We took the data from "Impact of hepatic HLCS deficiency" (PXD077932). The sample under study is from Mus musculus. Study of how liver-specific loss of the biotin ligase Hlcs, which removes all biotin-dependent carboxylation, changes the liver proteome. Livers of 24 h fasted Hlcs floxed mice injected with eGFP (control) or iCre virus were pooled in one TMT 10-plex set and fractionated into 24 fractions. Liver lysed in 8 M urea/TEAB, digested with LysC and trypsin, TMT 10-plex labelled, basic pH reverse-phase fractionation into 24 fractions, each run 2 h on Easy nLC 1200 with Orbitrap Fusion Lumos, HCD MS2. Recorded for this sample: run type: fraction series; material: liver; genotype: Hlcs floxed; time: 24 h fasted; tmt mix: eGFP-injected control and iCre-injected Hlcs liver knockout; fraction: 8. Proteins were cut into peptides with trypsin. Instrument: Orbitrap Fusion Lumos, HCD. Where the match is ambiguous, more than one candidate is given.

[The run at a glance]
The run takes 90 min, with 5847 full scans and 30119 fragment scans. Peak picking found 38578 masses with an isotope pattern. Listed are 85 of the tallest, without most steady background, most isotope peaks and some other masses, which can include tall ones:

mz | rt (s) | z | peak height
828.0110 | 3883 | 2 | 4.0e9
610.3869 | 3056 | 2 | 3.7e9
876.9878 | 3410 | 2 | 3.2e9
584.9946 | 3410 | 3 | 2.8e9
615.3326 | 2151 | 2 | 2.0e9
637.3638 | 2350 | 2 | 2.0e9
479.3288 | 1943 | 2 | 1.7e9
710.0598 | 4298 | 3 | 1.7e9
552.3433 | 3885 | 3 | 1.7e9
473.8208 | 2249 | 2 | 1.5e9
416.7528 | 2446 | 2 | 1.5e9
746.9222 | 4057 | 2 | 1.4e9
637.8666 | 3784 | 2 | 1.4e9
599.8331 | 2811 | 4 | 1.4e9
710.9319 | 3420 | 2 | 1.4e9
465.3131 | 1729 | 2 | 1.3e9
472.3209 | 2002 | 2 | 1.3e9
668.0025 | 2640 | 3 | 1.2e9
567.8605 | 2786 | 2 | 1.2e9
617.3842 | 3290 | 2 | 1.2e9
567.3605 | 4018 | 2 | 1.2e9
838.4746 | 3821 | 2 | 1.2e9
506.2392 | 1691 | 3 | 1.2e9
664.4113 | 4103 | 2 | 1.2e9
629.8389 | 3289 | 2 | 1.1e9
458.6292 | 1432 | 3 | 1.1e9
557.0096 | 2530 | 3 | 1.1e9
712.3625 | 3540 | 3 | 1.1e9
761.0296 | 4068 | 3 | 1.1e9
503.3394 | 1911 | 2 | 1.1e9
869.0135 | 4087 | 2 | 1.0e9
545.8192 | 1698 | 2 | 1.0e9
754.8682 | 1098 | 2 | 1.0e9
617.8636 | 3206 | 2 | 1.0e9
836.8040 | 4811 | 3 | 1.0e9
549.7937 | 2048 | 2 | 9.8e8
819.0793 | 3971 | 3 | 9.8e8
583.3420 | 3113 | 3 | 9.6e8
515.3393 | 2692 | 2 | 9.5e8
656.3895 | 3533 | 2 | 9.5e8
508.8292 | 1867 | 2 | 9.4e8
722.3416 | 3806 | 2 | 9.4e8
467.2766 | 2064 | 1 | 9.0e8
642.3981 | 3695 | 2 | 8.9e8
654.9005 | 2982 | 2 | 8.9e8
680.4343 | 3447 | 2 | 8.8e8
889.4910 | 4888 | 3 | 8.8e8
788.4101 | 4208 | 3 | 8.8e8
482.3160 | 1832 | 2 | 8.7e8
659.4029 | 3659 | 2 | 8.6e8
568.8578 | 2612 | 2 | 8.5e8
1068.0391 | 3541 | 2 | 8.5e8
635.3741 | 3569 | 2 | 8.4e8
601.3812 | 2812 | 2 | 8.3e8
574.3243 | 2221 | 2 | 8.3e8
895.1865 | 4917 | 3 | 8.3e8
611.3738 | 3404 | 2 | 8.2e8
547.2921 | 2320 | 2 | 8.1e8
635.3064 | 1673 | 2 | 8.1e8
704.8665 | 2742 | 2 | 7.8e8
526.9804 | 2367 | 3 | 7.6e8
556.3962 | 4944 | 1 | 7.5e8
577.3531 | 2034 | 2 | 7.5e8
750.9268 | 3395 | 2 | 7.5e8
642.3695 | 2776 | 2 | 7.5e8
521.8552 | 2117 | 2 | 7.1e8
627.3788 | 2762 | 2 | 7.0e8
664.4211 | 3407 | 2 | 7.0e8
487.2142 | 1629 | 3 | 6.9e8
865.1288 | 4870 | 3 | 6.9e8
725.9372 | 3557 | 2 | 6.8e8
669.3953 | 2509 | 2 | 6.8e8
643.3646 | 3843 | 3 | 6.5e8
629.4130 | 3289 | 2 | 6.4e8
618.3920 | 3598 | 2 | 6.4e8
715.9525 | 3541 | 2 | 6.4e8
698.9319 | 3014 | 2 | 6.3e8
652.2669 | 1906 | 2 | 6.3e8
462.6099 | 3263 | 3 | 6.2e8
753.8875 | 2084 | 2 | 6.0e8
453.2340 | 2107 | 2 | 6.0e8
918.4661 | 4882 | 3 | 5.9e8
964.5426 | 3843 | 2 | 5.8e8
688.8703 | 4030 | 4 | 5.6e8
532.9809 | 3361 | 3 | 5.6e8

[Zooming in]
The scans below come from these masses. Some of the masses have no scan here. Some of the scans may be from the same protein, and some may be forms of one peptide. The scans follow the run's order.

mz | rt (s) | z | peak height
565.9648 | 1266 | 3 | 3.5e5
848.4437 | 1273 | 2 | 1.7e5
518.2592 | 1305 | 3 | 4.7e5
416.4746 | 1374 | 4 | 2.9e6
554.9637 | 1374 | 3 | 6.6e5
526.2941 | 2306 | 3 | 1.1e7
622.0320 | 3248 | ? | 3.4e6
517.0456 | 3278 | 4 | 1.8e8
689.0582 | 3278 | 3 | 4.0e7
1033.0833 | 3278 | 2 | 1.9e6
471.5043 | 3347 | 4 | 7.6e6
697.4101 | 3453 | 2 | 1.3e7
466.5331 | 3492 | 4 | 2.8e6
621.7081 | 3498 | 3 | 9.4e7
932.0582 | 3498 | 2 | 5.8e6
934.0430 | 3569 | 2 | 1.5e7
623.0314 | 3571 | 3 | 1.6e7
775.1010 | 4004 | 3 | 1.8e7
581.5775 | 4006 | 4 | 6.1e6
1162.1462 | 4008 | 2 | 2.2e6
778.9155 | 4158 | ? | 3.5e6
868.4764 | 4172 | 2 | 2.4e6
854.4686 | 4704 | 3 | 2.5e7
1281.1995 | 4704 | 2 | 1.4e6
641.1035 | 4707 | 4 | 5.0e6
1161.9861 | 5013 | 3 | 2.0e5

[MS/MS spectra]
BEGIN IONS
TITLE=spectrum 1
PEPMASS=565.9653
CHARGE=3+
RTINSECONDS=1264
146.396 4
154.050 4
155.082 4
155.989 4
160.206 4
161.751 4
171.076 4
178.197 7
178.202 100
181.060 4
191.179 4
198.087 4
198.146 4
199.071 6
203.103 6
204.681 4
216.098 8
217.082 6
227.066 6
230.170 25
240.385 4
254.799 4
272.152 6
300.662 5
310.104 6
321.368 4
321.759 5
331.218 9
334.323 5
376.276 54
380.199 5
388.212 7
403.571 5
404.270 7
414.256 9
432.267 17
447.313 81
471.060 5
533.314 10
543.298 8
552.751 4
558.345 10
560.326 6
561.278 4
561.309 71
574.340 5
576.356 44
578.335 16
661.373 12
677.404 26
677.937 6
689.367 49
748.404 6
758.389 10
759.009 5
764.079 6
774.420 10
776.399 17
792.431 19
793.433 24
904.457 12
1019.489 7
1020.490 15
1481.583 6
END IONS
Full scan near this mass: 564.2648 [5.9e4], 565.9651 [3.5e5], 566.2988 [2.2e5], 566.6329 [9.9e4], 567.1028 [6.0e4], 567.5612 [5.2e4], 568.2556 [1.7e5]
Annotated peaks:
y1 +K[TMT6plex] 376.276
y2 +A 447.313
y3 +E 576.356
y4 +T 677.404
y5 +D 792.431
b1 +[TMT6plex]-T 331.218
b2 +T 432.267
b3 +E 561.309
b4 +Q 689.367
b5 +S 776.399
b6 +Q 904.457
b7 +D 1019.489
y3-H2O 558.345
y5-H2O 774.420
b2-H2O 414.256
b3-H2O 543.298
b5-H2O 758.389
a2 404.270
a3 533.314
a4 661.373
a5 748.404
int QS-H2O 198.087
int DT-H2O 199.071
int QS 216.098
int DT 217.082
cleaved tag 230.170
Ranked matches: {"[TMT6plex]-TTEQSQDTEAK[TMT6plex]": "99%"}
Source protein: Ras and Rab interactor 3 (Rin3, P59729)

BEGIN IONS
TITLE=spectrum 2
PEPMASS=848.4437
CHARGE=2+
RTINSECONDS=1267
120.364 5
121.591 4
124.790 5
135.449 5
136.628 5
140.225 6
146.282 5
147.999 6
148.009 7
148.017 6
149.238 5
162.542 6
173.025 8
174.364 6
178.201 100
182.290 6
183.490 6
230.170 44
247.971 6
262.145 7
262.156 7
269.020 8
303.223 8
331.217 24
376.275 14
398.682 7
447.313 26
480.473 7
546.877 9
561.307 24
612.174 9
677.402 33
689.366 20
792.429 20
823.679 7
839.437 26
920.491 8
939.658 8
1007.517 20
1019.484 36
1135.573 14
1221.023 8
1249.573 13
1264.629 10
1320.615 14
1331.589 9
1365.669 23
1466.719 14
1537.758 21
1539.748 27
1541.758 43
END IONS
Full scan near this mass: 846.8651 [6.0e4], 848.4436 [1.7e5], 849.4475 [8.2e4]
Same neutral mass as scan 1, at another charge and at about the same time. The peaks in common include that scan's b1, b3, b4, b7, y1, y2, y4 and y5.
Annotated peaks:
y1 +K[TMT6plex] 376.275
y2 +A 447.313
y4 +TE 677.402
y5 +D 792.429
y6 +Q 920.491
y7 +S 1007.517
y8 +Q 1135.573
y9 +E 1264.629
y10 +T 1365.669
b1 +[TMT6plex]-T 331.217
b3 +TE 561.307
b4 +Q 689.366
b7 +SQD 1019.484
b9 +TE 1249.573
b10 +A 1320.615
a1 303.223
prec-H2O++ 839.437
cleaved tag 230.170
Ranked matches: {"[TMT6plex]-TTEQSQDTEAK[TMT6plex]": "99%"}
Source protein: Ras and Rab interactor 3 (Rin3, P59729)

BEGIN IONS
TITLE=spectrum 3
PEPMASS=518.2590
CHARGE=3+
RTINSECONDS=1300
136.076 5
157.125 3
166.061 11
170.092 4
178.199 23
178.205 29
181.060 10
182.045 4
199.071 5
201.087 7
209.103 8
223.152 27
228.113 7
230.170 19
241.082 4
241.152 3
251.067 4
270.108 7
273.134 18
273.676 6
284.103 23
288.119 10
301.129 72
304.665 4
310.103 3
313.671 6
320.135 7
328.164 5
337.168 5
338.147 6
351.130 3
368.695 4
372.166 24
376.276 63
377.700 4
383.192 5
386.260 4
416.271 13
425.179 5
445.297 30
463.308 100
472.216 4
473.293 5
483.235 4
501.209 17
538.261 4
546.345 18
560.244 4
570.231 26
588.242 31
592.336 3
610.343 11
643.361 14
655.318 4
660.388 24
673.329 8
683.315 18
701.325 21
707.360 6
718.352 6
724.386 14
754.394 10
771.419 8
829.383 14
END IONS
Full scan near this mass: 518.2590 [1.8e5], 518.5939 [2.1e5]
Annotated peaks:
y1 +K[TMT6plex] 376.276
y2 +S 463.308
y3 +M[Oxidation] 610.343
y4 +N 724.386
b2 +YH 301.129
b3 +A 372.166
b4 +E 501.209
b5 +S 588.242
b6 +L 701.325
b7 +Q 829.383
b8++ +N 472.216
y2-H2O 445.297
y2-H2O++ 223.152
y3-CH4SO 546.345
y3-H2O 592.336
y4-CH4SO 660.388
y4-NH3 707.360
b5-H2O 570.231
b6-H2O 683.315
a2 273.134
a5 560.244
a6 673.329
int AE 201.087
int HA 209.103
int AES-H2O 270.108
int AES 288.119
int HAE-H2O 320.135
int HAE 338.147
int HAES 425.179
Imm-Y 136.076
cleaved tag 230.170
Ranked matches: {"YHAESLQNM[Oxidation]SK[TMT6plex]": "99%"}
Source protein: Protein HEXIM1 (Hexim1, Q8R409)

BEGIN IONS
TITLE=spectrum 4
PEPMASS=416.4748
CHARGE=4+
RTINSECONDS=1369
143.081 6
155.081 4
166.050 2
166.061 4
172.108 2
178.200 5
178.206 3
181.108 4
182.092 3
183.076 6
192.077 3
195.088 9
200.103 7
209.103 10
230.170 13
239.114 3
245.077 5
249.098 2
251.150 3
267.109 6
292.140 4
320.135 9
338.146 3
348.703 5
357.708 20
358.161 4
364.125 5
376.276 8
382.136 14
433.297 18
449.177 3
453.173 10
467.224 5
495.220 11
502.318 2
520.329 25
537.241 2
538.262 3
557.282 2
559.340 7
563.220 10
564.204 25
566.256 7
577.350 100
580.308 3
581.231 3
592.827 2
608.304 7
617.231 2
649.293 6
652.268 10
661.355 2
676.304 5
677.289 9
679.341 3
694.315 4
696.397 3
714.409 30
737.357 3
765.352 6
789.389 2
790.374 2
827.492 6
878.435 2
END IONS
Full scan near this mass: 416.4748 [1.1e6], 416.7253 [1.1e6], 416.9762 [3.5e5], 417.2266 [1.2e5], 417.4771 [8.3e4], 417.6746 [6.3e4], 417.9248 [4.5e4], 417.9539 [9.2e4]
Annotated peaks:
y1 +K[TMT6plex] 376.276
y2 +G 433.297
y3 +S 520.329
y4 +G 577.350
y5 +H 714.409
y5++ 357.708
y6 +I 827.492
y9++ +EDI 592.827
y10++ +H 661.355
b2 +AA 143.081
y3-H2O 502.318
y4-H2O 559.340
y5-H2O 696.397
y5-H2O++ 348.703
int AQ-CO 172.108
int AH-CO 181.108
int HG 195.088
int AQ 200.103
int AH 209.103
int HE-CO 239.114
int ED 245.077
int HE-H2O 249.098
int IH 251.150
int HE 267.109
int AHE-H2O 320.135
int AHE 338.146
int EDI 358.161
int HED-H2O 364.125
int HED 382.136
int AHED 453.173
int HEDI 495.220
cleaved tag 230.170
Ranked matches: {"AAQAHEDIIHGSGK[TMT6plex]": "99%"}
Source protein: Quinone oxidoreductase (Cryz, P47199)

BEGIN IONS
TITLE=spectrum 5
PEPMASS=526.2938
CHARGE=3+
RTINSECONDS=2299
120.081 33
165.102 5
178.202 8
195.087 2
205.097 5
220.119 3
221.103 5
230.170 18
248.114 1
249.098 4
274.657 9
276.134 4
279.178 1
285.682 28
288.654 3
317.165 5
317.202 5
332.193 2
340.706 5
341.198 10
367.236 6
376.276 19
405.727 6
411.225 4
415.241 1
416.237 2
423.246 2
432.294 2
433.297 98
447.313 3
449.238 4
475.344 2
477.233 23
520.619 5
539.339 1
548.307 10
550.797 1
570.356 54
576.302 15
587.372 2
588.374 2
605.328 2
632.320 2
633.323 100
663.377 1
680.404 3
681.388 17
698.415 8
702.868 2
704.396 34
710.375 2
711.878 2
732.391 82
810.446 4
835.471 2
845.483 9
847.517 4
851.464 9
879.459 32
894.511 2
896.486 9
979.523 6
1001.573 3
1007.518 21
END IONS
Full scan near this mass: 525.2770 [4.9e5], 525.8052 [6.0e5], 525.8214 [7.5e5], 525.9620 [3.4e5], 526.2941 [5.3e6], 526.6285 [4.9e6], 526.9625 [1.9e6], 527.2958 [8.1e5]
Annotated peaks:
y1 +K[TMT6plex] 376.276
y2 +G 433.297
y3 +H 570.356
y3++ 285.682
y4 +Q 698.415
y5 +F 845.483
y5++ 423.246
y7 +GV 1001.573
b1 +[TMT6plex]-S 317.202
b2 +C[Carbamidomethyl] 477.233
b3 +V 576.302
b4 +G 633.323
b5 +V 732.391
b6 +F 879.459
b7 +Q 1007.518
y4-H2O 680.404
y4-NH3 681.388
y4-NH3++ 341.198
a2 449.238
a3 548.307
a4 605.328
a5 704.396
a6 851.464
a7 979.523
prec-NH3+++ 520.619
int HG 195.087
int FQ 276.134
Imm-F 120.081
cleaved tag 230.170
Ranked matches: {"[TMT6plex]-SC[Carbamidomethyl]VGVFQHGK[TMT6plex]": "99%"}
Source protein: Heat shock cognate 71 kDa protein (Hspa8, P63017) (or a close relative)

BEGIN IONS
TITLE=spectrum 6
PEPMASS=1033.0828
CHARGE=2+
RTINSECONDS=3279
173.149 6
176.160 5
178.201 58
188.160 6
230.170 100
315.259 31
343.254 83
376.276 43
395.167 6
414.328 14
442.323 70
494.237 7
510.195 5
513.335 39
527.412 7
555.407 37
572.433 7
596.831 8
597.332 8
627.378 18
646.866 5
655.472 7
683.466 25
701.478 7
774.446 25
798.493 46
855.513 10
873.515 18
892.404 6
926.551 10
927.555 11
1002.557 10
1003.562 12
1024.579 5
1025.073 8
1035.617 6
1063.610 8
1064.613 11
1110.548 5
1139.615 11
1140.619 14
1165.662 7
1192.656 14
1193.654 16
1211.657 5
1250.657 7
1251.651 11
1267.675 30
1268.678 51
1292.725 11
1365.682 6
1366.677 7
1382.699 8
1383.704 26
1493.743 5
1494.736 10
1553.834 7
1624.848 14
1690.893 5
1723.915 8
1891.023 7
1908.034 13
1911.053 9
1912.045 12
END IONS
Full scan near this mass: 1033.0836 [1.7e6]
Annotated peaks:
y1 +K[TMT6plex] 376.276
y2 +H 513.335
y3 +N 627.378
y4 +F 774.446
y5 +V 873.515
y6 +E 1002.557
y7 +H 1139.615
y9 +GA 1267.675
y10 +N[Deamidated] 1382.699
b1 +[TMT6plex]-L 343.254
b2 +V 442.323
b3 +L 555.407
b4 +Q 683.466
b5 +N[Deamidated] 798.493
b6 +G 855.513
b7 +A 926.551
b8 +H 1063.610
b9 +E 1192.656
b9++ 596.831
y9-NH3 1250.657
y10-NH3 1365.682
y11-NH3 1493.743
a1 315.259
a2 414.328
a3 527.412
a4 655.472
a8 1035.617
prec-NH3++ 1024.579
int GAHE 395.167
cleaved tag 230.170
b9++ isotope 597.332
b7 isotope 927.555
y6 isotope 1003.562
prec-NH3++ isotope 1025.073
b8 isotope 1064.613
y7 isotope 1140.619
b9 isotope 1193.654
y9-NH3 isotope 1251.651
y10-NH3 isotope 1366.677
Ranked matches: {"[TMT6plex]-LVLQN[Deamidated]GAHEVFNHK[TMT6plex]": "99%"}
Source protein: Quinone oxidoreductase (Cryz, P47199)

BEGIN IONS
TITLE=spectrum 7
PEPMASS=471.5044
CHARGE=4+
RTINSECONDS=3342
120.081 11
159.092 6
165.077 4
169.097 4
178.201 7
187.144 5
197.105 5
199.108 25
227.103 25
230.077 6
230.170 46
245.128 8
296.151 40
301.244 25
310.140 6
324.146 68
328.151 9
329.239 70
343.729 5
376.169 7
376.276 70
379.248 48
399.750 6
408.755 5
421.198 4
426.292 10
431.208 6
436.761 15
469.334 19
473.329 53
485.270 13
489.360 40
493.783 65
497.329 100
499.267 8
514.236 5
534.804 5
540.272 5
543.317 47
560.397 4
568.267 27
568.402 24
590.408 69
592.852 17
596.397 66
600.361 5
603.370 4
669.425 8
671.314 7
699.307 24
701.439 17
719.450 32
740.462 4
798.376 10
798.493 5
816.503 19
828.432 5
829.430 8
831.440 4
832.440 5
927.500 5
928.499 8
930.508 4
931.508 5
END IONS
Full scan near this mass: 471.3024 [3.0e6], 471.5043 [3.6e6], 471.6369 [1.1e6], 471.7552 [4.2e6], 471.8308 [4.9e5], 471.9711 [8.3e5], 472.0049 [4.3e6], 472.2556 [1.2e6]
Annotated peaks:
y1 +K[TMT6plex] 376.276
y2 +P 473.329
y4++ +GR 343.729
y5++ +A 379.248
y6++ +D 436.761
y7++ +N 493.783
y8++ +V 543.317
y9++ +V 592.852
b2 +HW 324.146
b3 +P 421.198
b4 +F 568.267
b5 +M 699.307
b6 +V 798.376
y4-NH3 669.425
y5-NH3 740.462
y7-NH3++ 485.270
y8-NH3++ 534.804
a2 296.151
a4 540.272
a5 671.314
int ND 230.077
int PF 245.128
int PFM 376.169
int WPF 431.208
Imm-F 120.081
Imm-W 159.092
cleaved tag 230.170
Ranked matches: {"HWPFMVVNDAGRPK[TMT6plex]": "99%"}
Source protein: Heat shock cognate 71 kDa protein (Hspa8, P63017)

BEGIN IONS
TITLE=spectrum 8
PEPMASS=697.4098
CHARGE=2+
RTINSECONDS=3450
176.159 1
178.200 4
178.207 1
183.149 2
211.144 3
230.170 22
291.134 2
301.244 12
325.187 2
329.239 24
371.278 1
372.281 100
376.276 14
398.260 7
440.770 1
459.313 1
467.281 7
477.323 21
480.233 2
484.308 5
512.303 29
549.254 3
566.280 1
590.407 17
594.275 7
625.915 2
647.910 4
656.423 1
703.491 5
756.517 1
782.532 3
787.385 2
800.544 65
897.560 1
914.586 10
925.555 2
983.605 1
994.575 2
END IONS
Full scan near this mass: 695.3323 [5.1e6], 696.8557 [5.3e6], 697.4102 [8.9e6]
Annotated peaks:
y1 +K[TMT6plex] 376.276
y2 +T 477.323
y3 +I 590.407
y4 +I 703.491
y5 +P 800.544
y6 +N 914.586
b1 +[TMT6plex]-V 329.239
b2 +C[Trioxidation] 480.233
b3 +N 594.275
y2-H2O 459.313
y5-H2O 782.532
y6-NH3 897.560
b5-NH3 787.385
a1 301.244
a3 566.280
int PI-CO 183.149
int PI 211.144
int NPI 325.187
cleaved tag 230.170
Ranked matches: {"[TMT6plex]-VC[Trioxidation]NPIITK[TMT6plex]": "90%"}
Source protein: Heat shock cognate 71 kDa protein (Hspa8, P63017)

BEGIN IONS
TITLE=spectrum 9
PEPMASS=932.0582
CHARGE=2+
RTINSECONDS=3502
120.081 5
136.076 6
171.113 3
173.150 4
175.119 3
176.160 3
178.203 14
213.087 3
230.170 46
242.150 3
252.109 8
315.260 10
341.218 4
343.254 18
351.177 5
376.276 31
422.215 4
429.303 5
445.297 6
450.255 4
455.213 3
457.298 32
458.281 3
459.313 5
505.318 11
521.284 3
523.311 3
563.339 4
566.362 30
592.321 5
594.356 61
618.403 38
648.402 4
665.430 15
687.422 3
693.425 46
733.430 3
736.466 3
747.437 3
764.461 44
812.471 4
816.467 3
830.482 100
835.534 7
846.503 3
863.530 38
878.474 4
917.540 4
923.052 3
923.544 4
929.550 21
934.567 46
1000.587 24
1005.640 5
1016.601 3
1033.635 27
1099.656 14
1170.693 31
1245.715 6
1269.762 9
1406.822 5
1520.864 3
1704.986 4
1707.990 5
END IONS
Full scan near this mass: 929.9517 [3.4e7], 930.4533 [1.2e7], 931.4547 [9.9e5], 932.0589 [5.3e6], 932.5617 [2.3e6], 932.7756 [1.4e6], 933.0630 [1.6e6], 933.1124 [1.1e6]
Annotated peaks:
y1 +K[TMT6plex] 376.276
y2 +E 505.318
y3 +L 618.403
y4 +D 733.430
y5 +P 830.482
y6 +V 929.550
y7 +A 1000.587
y8 +V 1099.656
y9 +A 1170.693
y10 +V 1269.762
y11 +H 1406.822
y12 +N 1520.864
b1 +[TMT6plex]-L 343.254
b2 +N 457.298
b3 +H 594.356
b4 +V 693.425
b5 +A 764.461
b6 +V 863.530
b7 +A 934.567
b8 +V 1033.635
b10 +PD 1245.715
y5-H2O 812.471
b5-NH3 747.437
b6-NH3 846.503
b7-NH3 917.540
b8-NH3 1016.601
a1 315.260
a2 429.303
a3 566.362
a4 665.430
a5 736.466
a6 835.534
a8 1005.640
prec-H2O++ 923.052
prec-NH3++ 923.544
int VA 171.113
int PD 213.087
int AVA 242.150
int NH 252.109
int VAVA 341.218
int NHV 351.177
int NHVA 422.215
int PDLE 455.213
cleaved tag 230.170
Ranked matches: {"[TMT6plex]-LNHVAVAVPDLEK[TMT6plex]": "99%"}
Source protein: Methylmalonyl-CoA epimerase, mitochondrial (Mcee, Q9D1I5)

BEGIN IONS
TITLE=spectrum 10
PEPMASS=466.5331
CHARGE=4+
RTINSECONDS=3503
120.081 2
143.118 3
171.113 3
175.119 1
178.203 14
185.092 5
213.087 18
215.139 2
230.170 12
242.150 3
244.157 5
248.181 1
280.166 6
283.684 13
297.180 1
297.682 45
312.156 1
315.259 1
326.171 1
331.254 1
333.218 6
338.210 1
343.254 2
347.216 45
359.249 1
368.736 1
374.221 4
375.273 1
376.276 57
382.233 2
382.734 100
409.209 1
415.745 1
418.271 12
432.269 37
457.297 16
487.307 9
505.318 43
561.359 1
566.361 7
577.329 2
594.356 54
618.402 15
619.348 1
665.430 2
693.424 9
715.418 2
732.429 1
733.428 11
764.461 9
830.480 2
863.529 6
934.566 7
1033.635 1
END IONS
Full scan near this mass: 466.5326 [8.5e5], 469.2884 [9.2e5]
The same neutral mass as scan 9, in a different charge state and at about the same time. The peaks in common include scan 9's b6, b7, b8, y1, y2, y3, y4 and y5.
Annotated peaks:
y1 +K[TMT6plex] 376.276
y2 +E 505.318
y3 +L 618.402
y4 +D 733.428
y5 +P 830.480
y5++ 415.745
b1 +[TMT6plex]-L 343.254
b2 +N 457.297
b3 +H 594.356
b3++ 297.682
b4 +V 693.424
b4++ 347.216
b5 +A 764.461
b5++ 382.734
b6 +V 863.529
b6++ 432.269
b7 +A 934.566
b8 +V 1033.635
y1-NH3 359.249
y2-H2O 487.307
y2-H2O++ 244.157
y4-H2O 715.418
b3-NH3 577.329
b4-H2O++ 338.210
b5-NH3++ 374.221
a1 315.259
a3 566.361
a4 665.430
int VA-CO 143.118
int VA 171.113
int PD-CO 185.092
int PD 213.087
int AVA 242.150
int VPD 312.156
int PDL 326.171
cleaved tag 230.170
Ranked matches: {"[TMT6plex]-LNHVAVAVPDLEK[TMT6plex]": "99%"}
Source protein: Methylmalonyl-CoA epimerase, mitochondrial (Mcee, Q9D1I5)

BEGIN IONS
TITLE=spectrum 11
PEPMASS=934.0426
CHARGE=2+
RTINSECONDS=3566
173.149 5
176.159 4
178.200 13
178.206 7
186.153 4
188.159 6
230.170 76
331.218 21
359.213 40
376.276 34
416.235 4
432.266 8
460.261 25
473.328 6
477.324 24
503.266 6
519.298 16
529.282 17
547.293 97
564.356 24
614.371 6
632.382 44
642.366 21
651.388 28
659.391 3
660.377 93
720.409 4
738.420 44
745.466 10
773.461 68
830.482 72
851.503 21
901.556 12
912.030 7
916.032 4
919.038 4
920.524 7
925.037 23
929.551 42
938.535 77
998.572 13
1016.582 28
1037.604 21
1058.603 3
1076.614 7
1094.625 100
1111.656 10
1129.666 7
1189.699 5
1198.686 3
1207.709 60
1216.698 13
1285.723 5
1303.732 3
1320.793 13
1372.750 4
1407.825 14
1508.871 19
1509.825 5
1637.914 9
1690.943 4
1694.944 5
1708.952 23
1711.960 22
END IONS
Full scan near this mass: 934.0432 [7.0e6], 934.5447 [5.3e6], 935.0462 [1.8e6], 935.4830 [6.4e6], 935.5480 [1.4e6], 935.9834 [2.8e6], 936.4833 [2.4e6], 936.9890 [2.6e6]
Annotated peaks:
y1 +K[TMT6plex] 376.276
y2 +T 477.324
y3 +S 564.356
y4 +S 651.388
y5 +S 738.420
y6 +L 851.503
y7 +S 938.535
y8 +V 1037.604
y9 +G 1094.625
y10 +I 1207.709
y11 +I 1320.793
y12 +S 1407.825
y13 +T 1508.871
b1 +[TMT6plex]-E 359.213
b2 +T 460.261
b3 +S 547.293
b4 +I 660.377
b5 +I 773.461
b6 +G 830.482
b7 +V 929.551
b8 +S 1016.582
b9 +L 1129.666
b10 +S 1216.698
b11 +S 1303.732
y5-H2O 720.409
y7-H2O 920.524
y9-H2O 1076.614
y10-H2O 1189.699
b3-H2O 529.282
b4-H2O 642.366
b8-H2O 998.572
b9-H2O 1111.656
b10-H2O 1198.686
b11-H2O 1285.723
b12-H2O 1372.750
a1 331.218
a2 432.266
a4 632.382
a5 745.466
a7 901.556
prec-H2O++ 925.037
cleaved tag 230.170
Ranked matches: {"[TMT6plex]-ETSIIGVSLSSSTK[TMT6plex]": "99%"}
Source protein: Quinone oxidoreductase (Cryz, P47199)

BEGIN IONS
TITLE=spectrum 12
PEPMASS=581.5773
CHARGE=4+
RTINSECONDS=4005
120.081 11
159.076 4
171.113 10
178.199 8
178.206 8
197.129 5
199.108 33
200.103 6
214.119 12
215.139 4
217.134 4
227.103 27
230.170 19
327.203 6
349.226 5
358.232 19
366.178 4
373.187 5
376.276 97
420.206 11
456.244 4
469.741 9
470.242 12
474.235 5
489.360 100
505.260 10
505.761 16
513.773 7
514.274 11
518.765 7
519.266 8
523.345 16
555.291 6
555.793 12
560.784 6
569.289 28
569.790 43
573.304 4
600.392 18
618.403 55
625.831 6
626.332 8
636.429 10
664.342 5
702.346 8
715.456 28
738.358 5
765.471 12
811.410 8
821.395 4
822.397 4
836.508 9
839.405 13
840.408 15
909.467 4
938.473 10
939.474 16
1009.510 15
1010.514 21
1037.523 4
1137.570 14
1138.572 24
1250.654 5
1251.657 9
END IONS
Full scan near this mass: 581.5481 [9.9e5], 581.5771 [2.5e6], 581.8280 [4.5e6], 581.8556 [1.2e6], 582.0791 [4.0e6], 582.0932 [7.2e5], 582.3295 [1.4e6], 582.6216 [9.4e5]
Annotated peaks:
y1 +K[TMT6plex] 376.276
y2 +L 489.360
y3 +E 618.403
y4 +P 715.456
y4++ 358.232
b2 +TP 199.108
b4 +FQ 474.235
b5 +V 573.304
b6 +E 702.346
b7 +H 839.405
b7++ 420.206
b8 +V 938.473
b8++ 469.741
b9 +A 1009.510
b9++ 505.260
b10 +Q 1137.570
b10++ 569.289
b11 +L 1250.654
b11++ 625.831
y3-H2O 600.392
y4-H2O++ 349.226
b5-H2O 555.291
b7-H2O 821.395
b17-NH3++ 909.467
a2 171.113
a7 811.410
int TG 159.076
int LT-H2O 197.129
int AQ 200.103
int LT 215.139
int PE 227.103
int VEH 366.178
int PFQ 373.187
int PFQVEH 738.358
Imm-F 120.081
cleaved tag 230.170
b11++ isotope 626.332
Ranked matches: {"TPFQVEHVAQLLTGSPELK[TMT6plex]": "99%"}
Source protein: m7GpppX diphosphatase (Dcps, Q9DAR7)

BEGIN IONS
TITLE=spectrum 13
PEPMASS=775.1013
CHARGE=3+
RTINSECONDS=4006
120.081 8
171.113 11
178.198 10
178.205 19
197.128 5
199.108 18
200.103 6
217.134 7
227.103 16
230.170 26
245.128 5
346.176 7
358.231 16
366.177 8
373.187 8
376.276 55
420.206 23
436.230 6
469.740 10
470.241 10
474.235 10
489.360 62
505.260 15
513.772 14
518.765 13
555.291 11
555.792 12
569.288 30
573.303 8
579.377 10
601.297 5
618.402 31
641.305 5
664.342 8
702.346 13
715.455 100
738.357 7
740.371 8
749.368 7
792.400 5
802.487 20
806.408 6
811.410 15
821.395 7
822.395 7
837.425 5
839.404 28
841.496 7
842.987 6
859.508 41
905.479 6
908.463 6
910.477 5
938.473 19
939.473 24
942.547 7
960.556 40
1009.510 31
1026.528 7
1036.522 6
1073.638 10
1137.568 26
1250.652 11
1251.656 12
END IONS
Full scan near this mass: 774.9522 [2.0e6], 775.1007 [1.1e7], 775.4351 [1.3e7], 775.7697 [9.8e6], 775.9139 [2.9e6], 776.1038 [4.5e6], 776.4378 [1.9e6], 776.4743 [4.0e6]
Same neutral mass as scan 12, at another charge and at about the same time. The peaks in common include that scan's b10, b10++, b11, y1, y2, y3, y4 and y4++.
Annotated peaks:
y1 +K[TMT6plex] 376.276
y2 +L 489.360
y3 +E 618.402
y4 +P 715.455
y4++ 358.231
y5 +S 802.487
y6 +G 859.508
y7 +T 960.556
y8 +L 1073.638
b2 +TP 199.108
b3 +F 346.176
b4 +Q 474.235
b5 +V 573.303
b6 +E 702.346
b7 +H 839.404
b7++ 420.206
b8 +V 938.473
b8++ 469.740
b9 +A 1009.510
b9++ 505.260
b10 +Q 1137.568
b10++ 569.288
b11 +L 1250.652
y6-H2O 841.496
y7-H2O 942.547
b5-H2O 555.291
b7-H2O 821.395
a2 171.113
a7 811.410
a8 910.477
int AQ 200.103
int PF-CO 217.134
int PE 227.103
int PF 245.128
int VEH 366.177
int PFQ 373.187
int HVAQ 436.230
int PFQVE 601.297
int PFQVEH 738.357
Imm-F 120.081
cleaved tag 230.170
b8++ isotope 470.241
b11 isotope 1251.656
Ranked matches: {"TPFQVEHVAQLLTGSPELK[TMT6plex]": "99%"}
Source protein: m7GpppX diphosphatase (Dcps, Q9DAR7)

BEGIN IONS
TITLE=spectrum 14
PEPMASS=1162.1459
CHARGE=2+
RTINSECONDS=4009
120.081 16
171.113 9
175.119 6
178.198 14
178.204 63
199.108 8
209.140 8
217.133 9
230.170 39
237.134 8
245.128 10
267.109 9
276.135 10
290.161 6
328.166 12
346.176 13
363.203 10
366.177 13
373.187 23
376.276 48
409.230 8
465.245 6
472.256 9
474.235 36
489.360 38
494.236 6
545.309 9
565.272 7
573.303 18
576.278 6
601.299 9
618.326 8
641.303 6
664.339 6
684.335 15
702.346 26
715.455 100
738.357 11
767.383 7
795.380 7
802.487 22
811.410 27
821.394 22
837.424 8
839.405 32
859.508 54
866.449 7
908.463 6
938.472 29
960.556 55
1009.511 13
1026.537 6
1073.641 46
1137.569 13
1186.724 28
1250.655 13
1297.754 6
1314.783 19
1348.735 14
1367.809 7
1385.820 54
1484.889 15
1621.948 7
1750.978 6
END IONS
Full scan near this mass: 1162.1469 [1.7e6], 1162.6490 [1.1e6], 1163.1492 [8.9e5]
Same neutral mass as scan 12, at another charge and at about the same time. Shared peaks include scan 12's b7, b8, b9, b10, b11, y1, y2 and y4.
Annotated peaks:
y1 +K[TMT6plex] 376.276
y2 +L 489.360
y4 +PE 715.455
y5 +S 802.487
y6 +G 859.508
y7 +T 960.556
y8 +L 1073.641
y9 +L 1186.724
y10 +Q 1314.783
y11 +A 1385.820
y12 +V 1484.889
y13 +H 1621.948
y14 +E 1750.978
b2 +TP 199.108
b3 +F 346.176
b4 +Q 474.235
b5 +V 573.303
b6 +E 702.346
b7 +H 839.405
b8 +V 938.472
b9 +A 1009.511
b10 +Q 1137.569
b11 +L 1250.655
y10-NH3 1297.754
y11-H2O 1367.809
b3-H2O 328.166
b6-H2O 684.335
b7-H2O 821.394
a2 171.113
a5 545.309
a7 811.410
int HV-CO 209.140
int PF-CO 217.133
int HV 237.134
int PF 245.128
int EH 267.109
int FQ 276.135
int VEH 366.177
int PFQ 373.187
int VEHV 465.245
int PFQV 472.256
int QVEH 494.236
int PFQVE 601.299
int PFQVEH 738.357
Imm-F 120.081
cleaved tag 230.170
Ranked matches: {"TPFQVEHVAQLLTGSPELK[TMT6plex]": "99%"}
Source protein: m7GpppX diphosphatase (Dcps, Q9DAR7)

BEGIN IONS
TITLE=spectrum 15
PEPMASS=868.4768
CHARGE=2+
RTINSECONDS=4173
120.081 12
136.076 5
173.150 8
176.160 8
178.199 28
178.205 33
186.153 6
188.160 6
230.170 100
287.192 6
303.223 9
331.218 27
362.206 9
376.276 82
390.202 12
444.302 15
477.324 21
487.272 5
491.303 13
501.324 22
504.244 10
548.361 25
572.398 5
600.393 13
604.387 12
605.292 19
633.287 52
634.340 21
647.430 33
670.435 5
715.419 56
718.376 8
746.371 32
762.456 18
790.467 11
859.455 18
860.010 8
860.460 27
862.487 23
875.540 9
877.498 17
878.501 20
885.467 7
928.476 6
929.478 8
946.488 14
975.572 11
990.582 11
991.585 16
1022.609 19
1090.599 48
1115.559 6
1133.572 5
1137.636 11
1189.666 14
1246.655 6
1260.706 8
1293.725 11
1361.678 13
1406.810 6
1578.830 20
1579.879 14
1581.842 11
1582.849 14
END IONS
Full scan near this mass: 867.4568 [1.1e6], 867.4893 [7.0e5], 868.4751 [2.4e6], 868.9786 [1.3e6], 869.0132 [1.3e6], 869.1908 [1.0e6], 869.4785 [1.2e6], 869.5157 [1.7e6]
Annotated peaks:
y1 +K[TMT6plex] 376.276
y2 +D 491.303
y3 +L 604.387
y4 +W 790.467
y5 +S 877.498
y6 +I 990.582
b1 +[TMT6plex]-C[Carbamidomethyl] 390.202
b2 +N 504.244
b3 +E 633.287
b4 +I 746.371
b5 +I 859.455
b6 +S 946.488
b6-H2O 928.476
a1 362.206
a3 605.292
a4 718.376
cleaved tag 230.170
Ranked matches: {"[TMT6plex]-C[Carbamidomethyl]NEIISWLDK[TMT6plex]": "99%"}
Source protein: Heat shock cognate 71 kDa protein (Hspa8, P63017)
Probably mixed in: [TMT6plex]-TLGVDFIDVATK[TMT6plex] (2+, m/z 869.01): b2 444.302, y2 477.324, b3 501.324, y3 548.361, b4 600.393, y4 647.430, b5 715.419, y5 762.456, b6 862.487, y6 875.540, b7 975.572, y7 1022.609, b8 1090.599, y8 1137.636, b9 1189.666, b10 1260.706, y10 1293.725, y11 1406.810

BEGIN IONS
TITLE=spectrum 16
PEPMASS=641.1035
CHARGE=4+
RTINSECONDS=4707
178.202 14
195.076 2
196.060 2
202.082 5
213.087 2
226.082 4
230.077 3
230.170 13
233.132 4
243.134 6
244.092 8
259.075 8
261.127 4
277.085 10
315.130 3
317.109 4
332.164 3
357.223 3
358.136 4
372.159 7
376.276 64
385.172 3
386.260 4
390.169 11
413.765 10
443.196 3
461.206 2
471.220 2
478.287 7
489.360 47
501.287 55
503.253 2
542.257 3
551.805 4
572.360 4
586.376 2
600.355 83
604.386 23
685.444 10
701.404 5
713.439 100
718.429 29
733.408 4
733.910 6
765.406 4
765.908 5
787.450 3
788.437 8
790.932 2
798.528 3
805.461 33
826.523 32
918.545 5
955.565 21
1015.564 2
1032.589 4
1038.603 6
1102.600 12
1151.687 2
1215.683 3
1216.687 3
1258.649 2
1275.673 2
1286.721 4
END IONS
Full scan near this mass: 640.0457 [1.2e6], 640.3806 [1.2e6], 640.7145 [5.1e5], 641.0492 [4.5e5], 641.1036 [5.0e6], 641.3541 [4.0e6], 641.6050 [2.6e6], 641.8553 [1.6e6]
Annotated peaks:
y1 +K[TMT6plex] 376.276
y2 +L 489.360
y3 +D 604.386
y4 +N 718.429
y5 +S 805.461
y6 +L 918.545
y7 +N 1032.589
y9 +NE 1275.673
b2 +[TMT6plex]-GV 386.260
b3 +D 501.287
b4 +V 600.355
b5 +I 713.439
b6 +I 826.523
b7 +E 955.565
b8 +M[Oxidation] 1102.600
b9 +L 1215.683
b10 +A 1286.721
y3-H2O 586.376
y4-NH3 701.404
y5-H2O 787.450
y5-NH3 788.437
y7-NH3 1015.564
y9-NH3 1258.649
b8-CH4SO 1038.603
b9-CH4SO 1151.687
a4 572.360
a5 685.444
a6 798.528
int SN 202.082
int NE-H2O 226.082
int ND 230.077
int M[Oxidation]L-CO 233.132
int IE 243.134
int NE 244.092
int EM[Oxidation]-H2O 259.075
int M[Oxidation]L 261.127
int EM[Oxidation] 277.085
int ANE 315.130
int SND 317.109
int M[Oxidation]LA 332.164
int NEN 358.136
int IEM[Oxidation]-H2O 372.159
int IEM[Oxidation] 390.169
int EM[Oxidation]LA 461.206
int NENL 471.220
int IIEM[Oxidation] 503.253
cleaved tag 230.170
b9 isotope 1216.687
Ranked matches: {"[TMT6plex]-GVDVIIEM[Oxidation]LANENLSNDLK[TMT6plex]": "99%"}
Source protein: Quinone oxidoreductase (Cryz, P47199)

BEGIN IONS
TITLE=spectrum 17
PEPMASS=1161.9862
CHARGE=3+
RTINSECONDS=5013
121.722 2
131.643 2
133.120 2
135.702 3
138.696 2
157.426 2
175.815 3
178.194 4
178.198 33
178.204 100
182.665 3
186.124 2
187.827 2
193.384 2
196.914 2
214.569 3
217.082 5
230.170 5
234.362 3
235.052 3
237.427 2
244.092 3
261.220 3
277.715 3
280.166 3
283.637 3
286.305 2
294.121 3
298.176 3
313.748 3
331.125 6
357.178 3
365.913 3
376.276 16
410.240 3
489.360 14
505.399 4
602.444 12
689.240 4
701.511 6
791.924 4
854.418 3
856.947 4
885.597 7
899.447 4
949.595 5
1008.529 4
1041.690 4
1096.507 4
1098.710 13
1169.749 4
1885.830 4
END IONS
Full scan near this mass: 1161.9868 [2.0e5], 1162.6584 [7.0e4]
Annotated peaks:
y1 +K[TMT6plex] 376.276
y2 +I 489.360
y3 +L 602.444
y4 +V 701.511
y6 +M[Oxidation]T 949.595
b2 +SE 217.082
b3 +N 331.125
b8 899.447
y6-CH4SO 885.597
y8-CH4SO 1041.690
y9-CH4SO 1098.710
y10-CH4SO 1169.749
cleaved tag 230.170
Ranked matches: {"SENVQDLLLLDVTPLSLGIETAGGVM[Oxidation]TVLIK[TMT6plex]": "90%"}
Source protein: Heat shock cognate 71 kDa protein (Hspa8, P63017)

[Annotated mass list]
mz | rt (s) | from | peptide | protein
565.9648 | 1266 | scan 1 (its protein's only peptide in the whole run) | [TMT6plex]-TTEQSQDTEAK[TMT6plex] | Rin3 (rests on one peptide)
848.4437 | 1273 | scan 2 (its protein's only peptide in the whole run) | [TMT6plex]-TTEQSQDTEAK[TMT6plex] | Rin3 (rests on one peptide)
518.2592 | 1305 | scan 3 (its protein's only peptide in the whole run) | YHAESLQNM[Oxidation]SK[TMT6plex] | Hexim1 (rests on one peptide)
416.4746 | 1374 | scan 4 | AAQAHEDIIHGSGK[TMT6plex] | Cryz
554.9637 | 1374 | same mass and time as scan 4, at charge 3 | AAQAHEDIIHGSGK[TMT6plex] | Cryz
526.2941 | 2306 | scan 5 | [TMT6plex]-SC[Carbamidomethyl]VGVFQHGK[TMT6plex] | Hspa8 (or a close relative)
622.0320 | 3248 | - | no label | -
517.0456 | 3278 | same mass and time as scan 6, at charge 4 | [TMT6plex]-LVLQN[Deamidated]GAHEVFNHK[TMT6plex] | Cryz
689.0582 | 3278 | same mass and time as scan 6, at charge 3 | [TMT6plex]-LVLQN[Deamidated]GAHEVFNHK[TMT6plex] | Cryz
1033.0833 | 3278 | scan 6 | [TMT6plex]-LVLQN[Deamidated]GAHEVFNHK[TMT6plex] | Cryz
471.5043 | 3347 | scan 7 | HWPFMVVNDAGRPK[TMT6plex] | Hspa8
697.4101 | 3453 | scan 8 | [TMT6plex]-VC[Trioxidation]NPIITK[TMT6plex] | Hspa8
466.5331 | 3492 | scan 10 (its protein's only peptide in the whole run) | [TMT6plex]-LNHVAVAVPDLEK[TMT6plex] | Mcee (rests on one peptide)
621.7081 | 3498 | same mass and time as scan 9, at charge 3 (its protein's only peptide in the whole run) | [TMT6plex]-LNHVAVAVPDLEK[TMT6plex] | Mcee (rests on one peptide)
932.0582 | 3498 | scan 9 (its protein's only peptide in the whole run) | [TMT6plex]-LNHVAVAVPDLEK[TMT6plex] | Mcee (rests on one peptide)
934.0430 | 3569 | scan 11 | [TMT6plex]-ETSIIGVSLSSSTK[TMT6plex] | Cryz
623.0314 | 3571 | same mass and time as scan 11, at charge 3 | [TMT6plex]-ETSIIGVSLSSSTK[TMT6plex] | Cryz
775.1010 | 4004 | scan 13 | TPFQVEHVAQLLTGSPELK[TMT6plex] | Dcps
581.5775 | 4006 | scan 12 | TPFQVEHVAQLLTGSPELK[TMT6plex] | Dcps
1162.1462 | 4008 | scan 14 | TPFQVEHVAQLLTGSPELK[TMT6plex] | Dcps
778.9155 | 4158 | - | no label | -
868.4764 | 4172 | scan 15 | [TMT6plex]-C[Carbamidomethyl]NEIISWLDK[TMT6plex] | Hspa8
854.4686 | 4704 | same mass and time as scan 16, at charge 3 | [TMT6plex]-GVDVIIEM[Oxidation]LANENLSNDLK[TMT6plex] | Cryz
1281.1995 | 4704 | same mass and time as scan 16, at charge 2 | [TMT6plex]-GVDVIIEM[Oxidation]LANENLSNDLK[TMT6plex] | Cryz
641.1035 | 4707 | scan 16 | [TMT6plex]-GVDVIIEM[Oxidation]LANENLSNDLK[TMT6plex] | Cryz
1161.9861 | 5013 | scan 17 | SENVQDLLLLDVTPLSLGIETAGGVM[Oxidation]TVLIK[TMT6plex] | Hspa8

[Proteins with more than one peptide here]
- Scans 4, 6, 11 and 16: 4 peptides of Quinone oxidoreductase (Cryz, P47199). These scans cover residues 188-201, 219-237, 265-278 and 310-323 of its 331 residues.
- Scans 5, 7, 8, 15 and 17: 5 peptides of Heat shock cognate 71 kDa protein (Hspa8, P63017). These scans cover residues 16-25, 89-102, 385-415, 574-583 and 602-609 of its 646 residues. 1 of the peptides could also come from a close relative.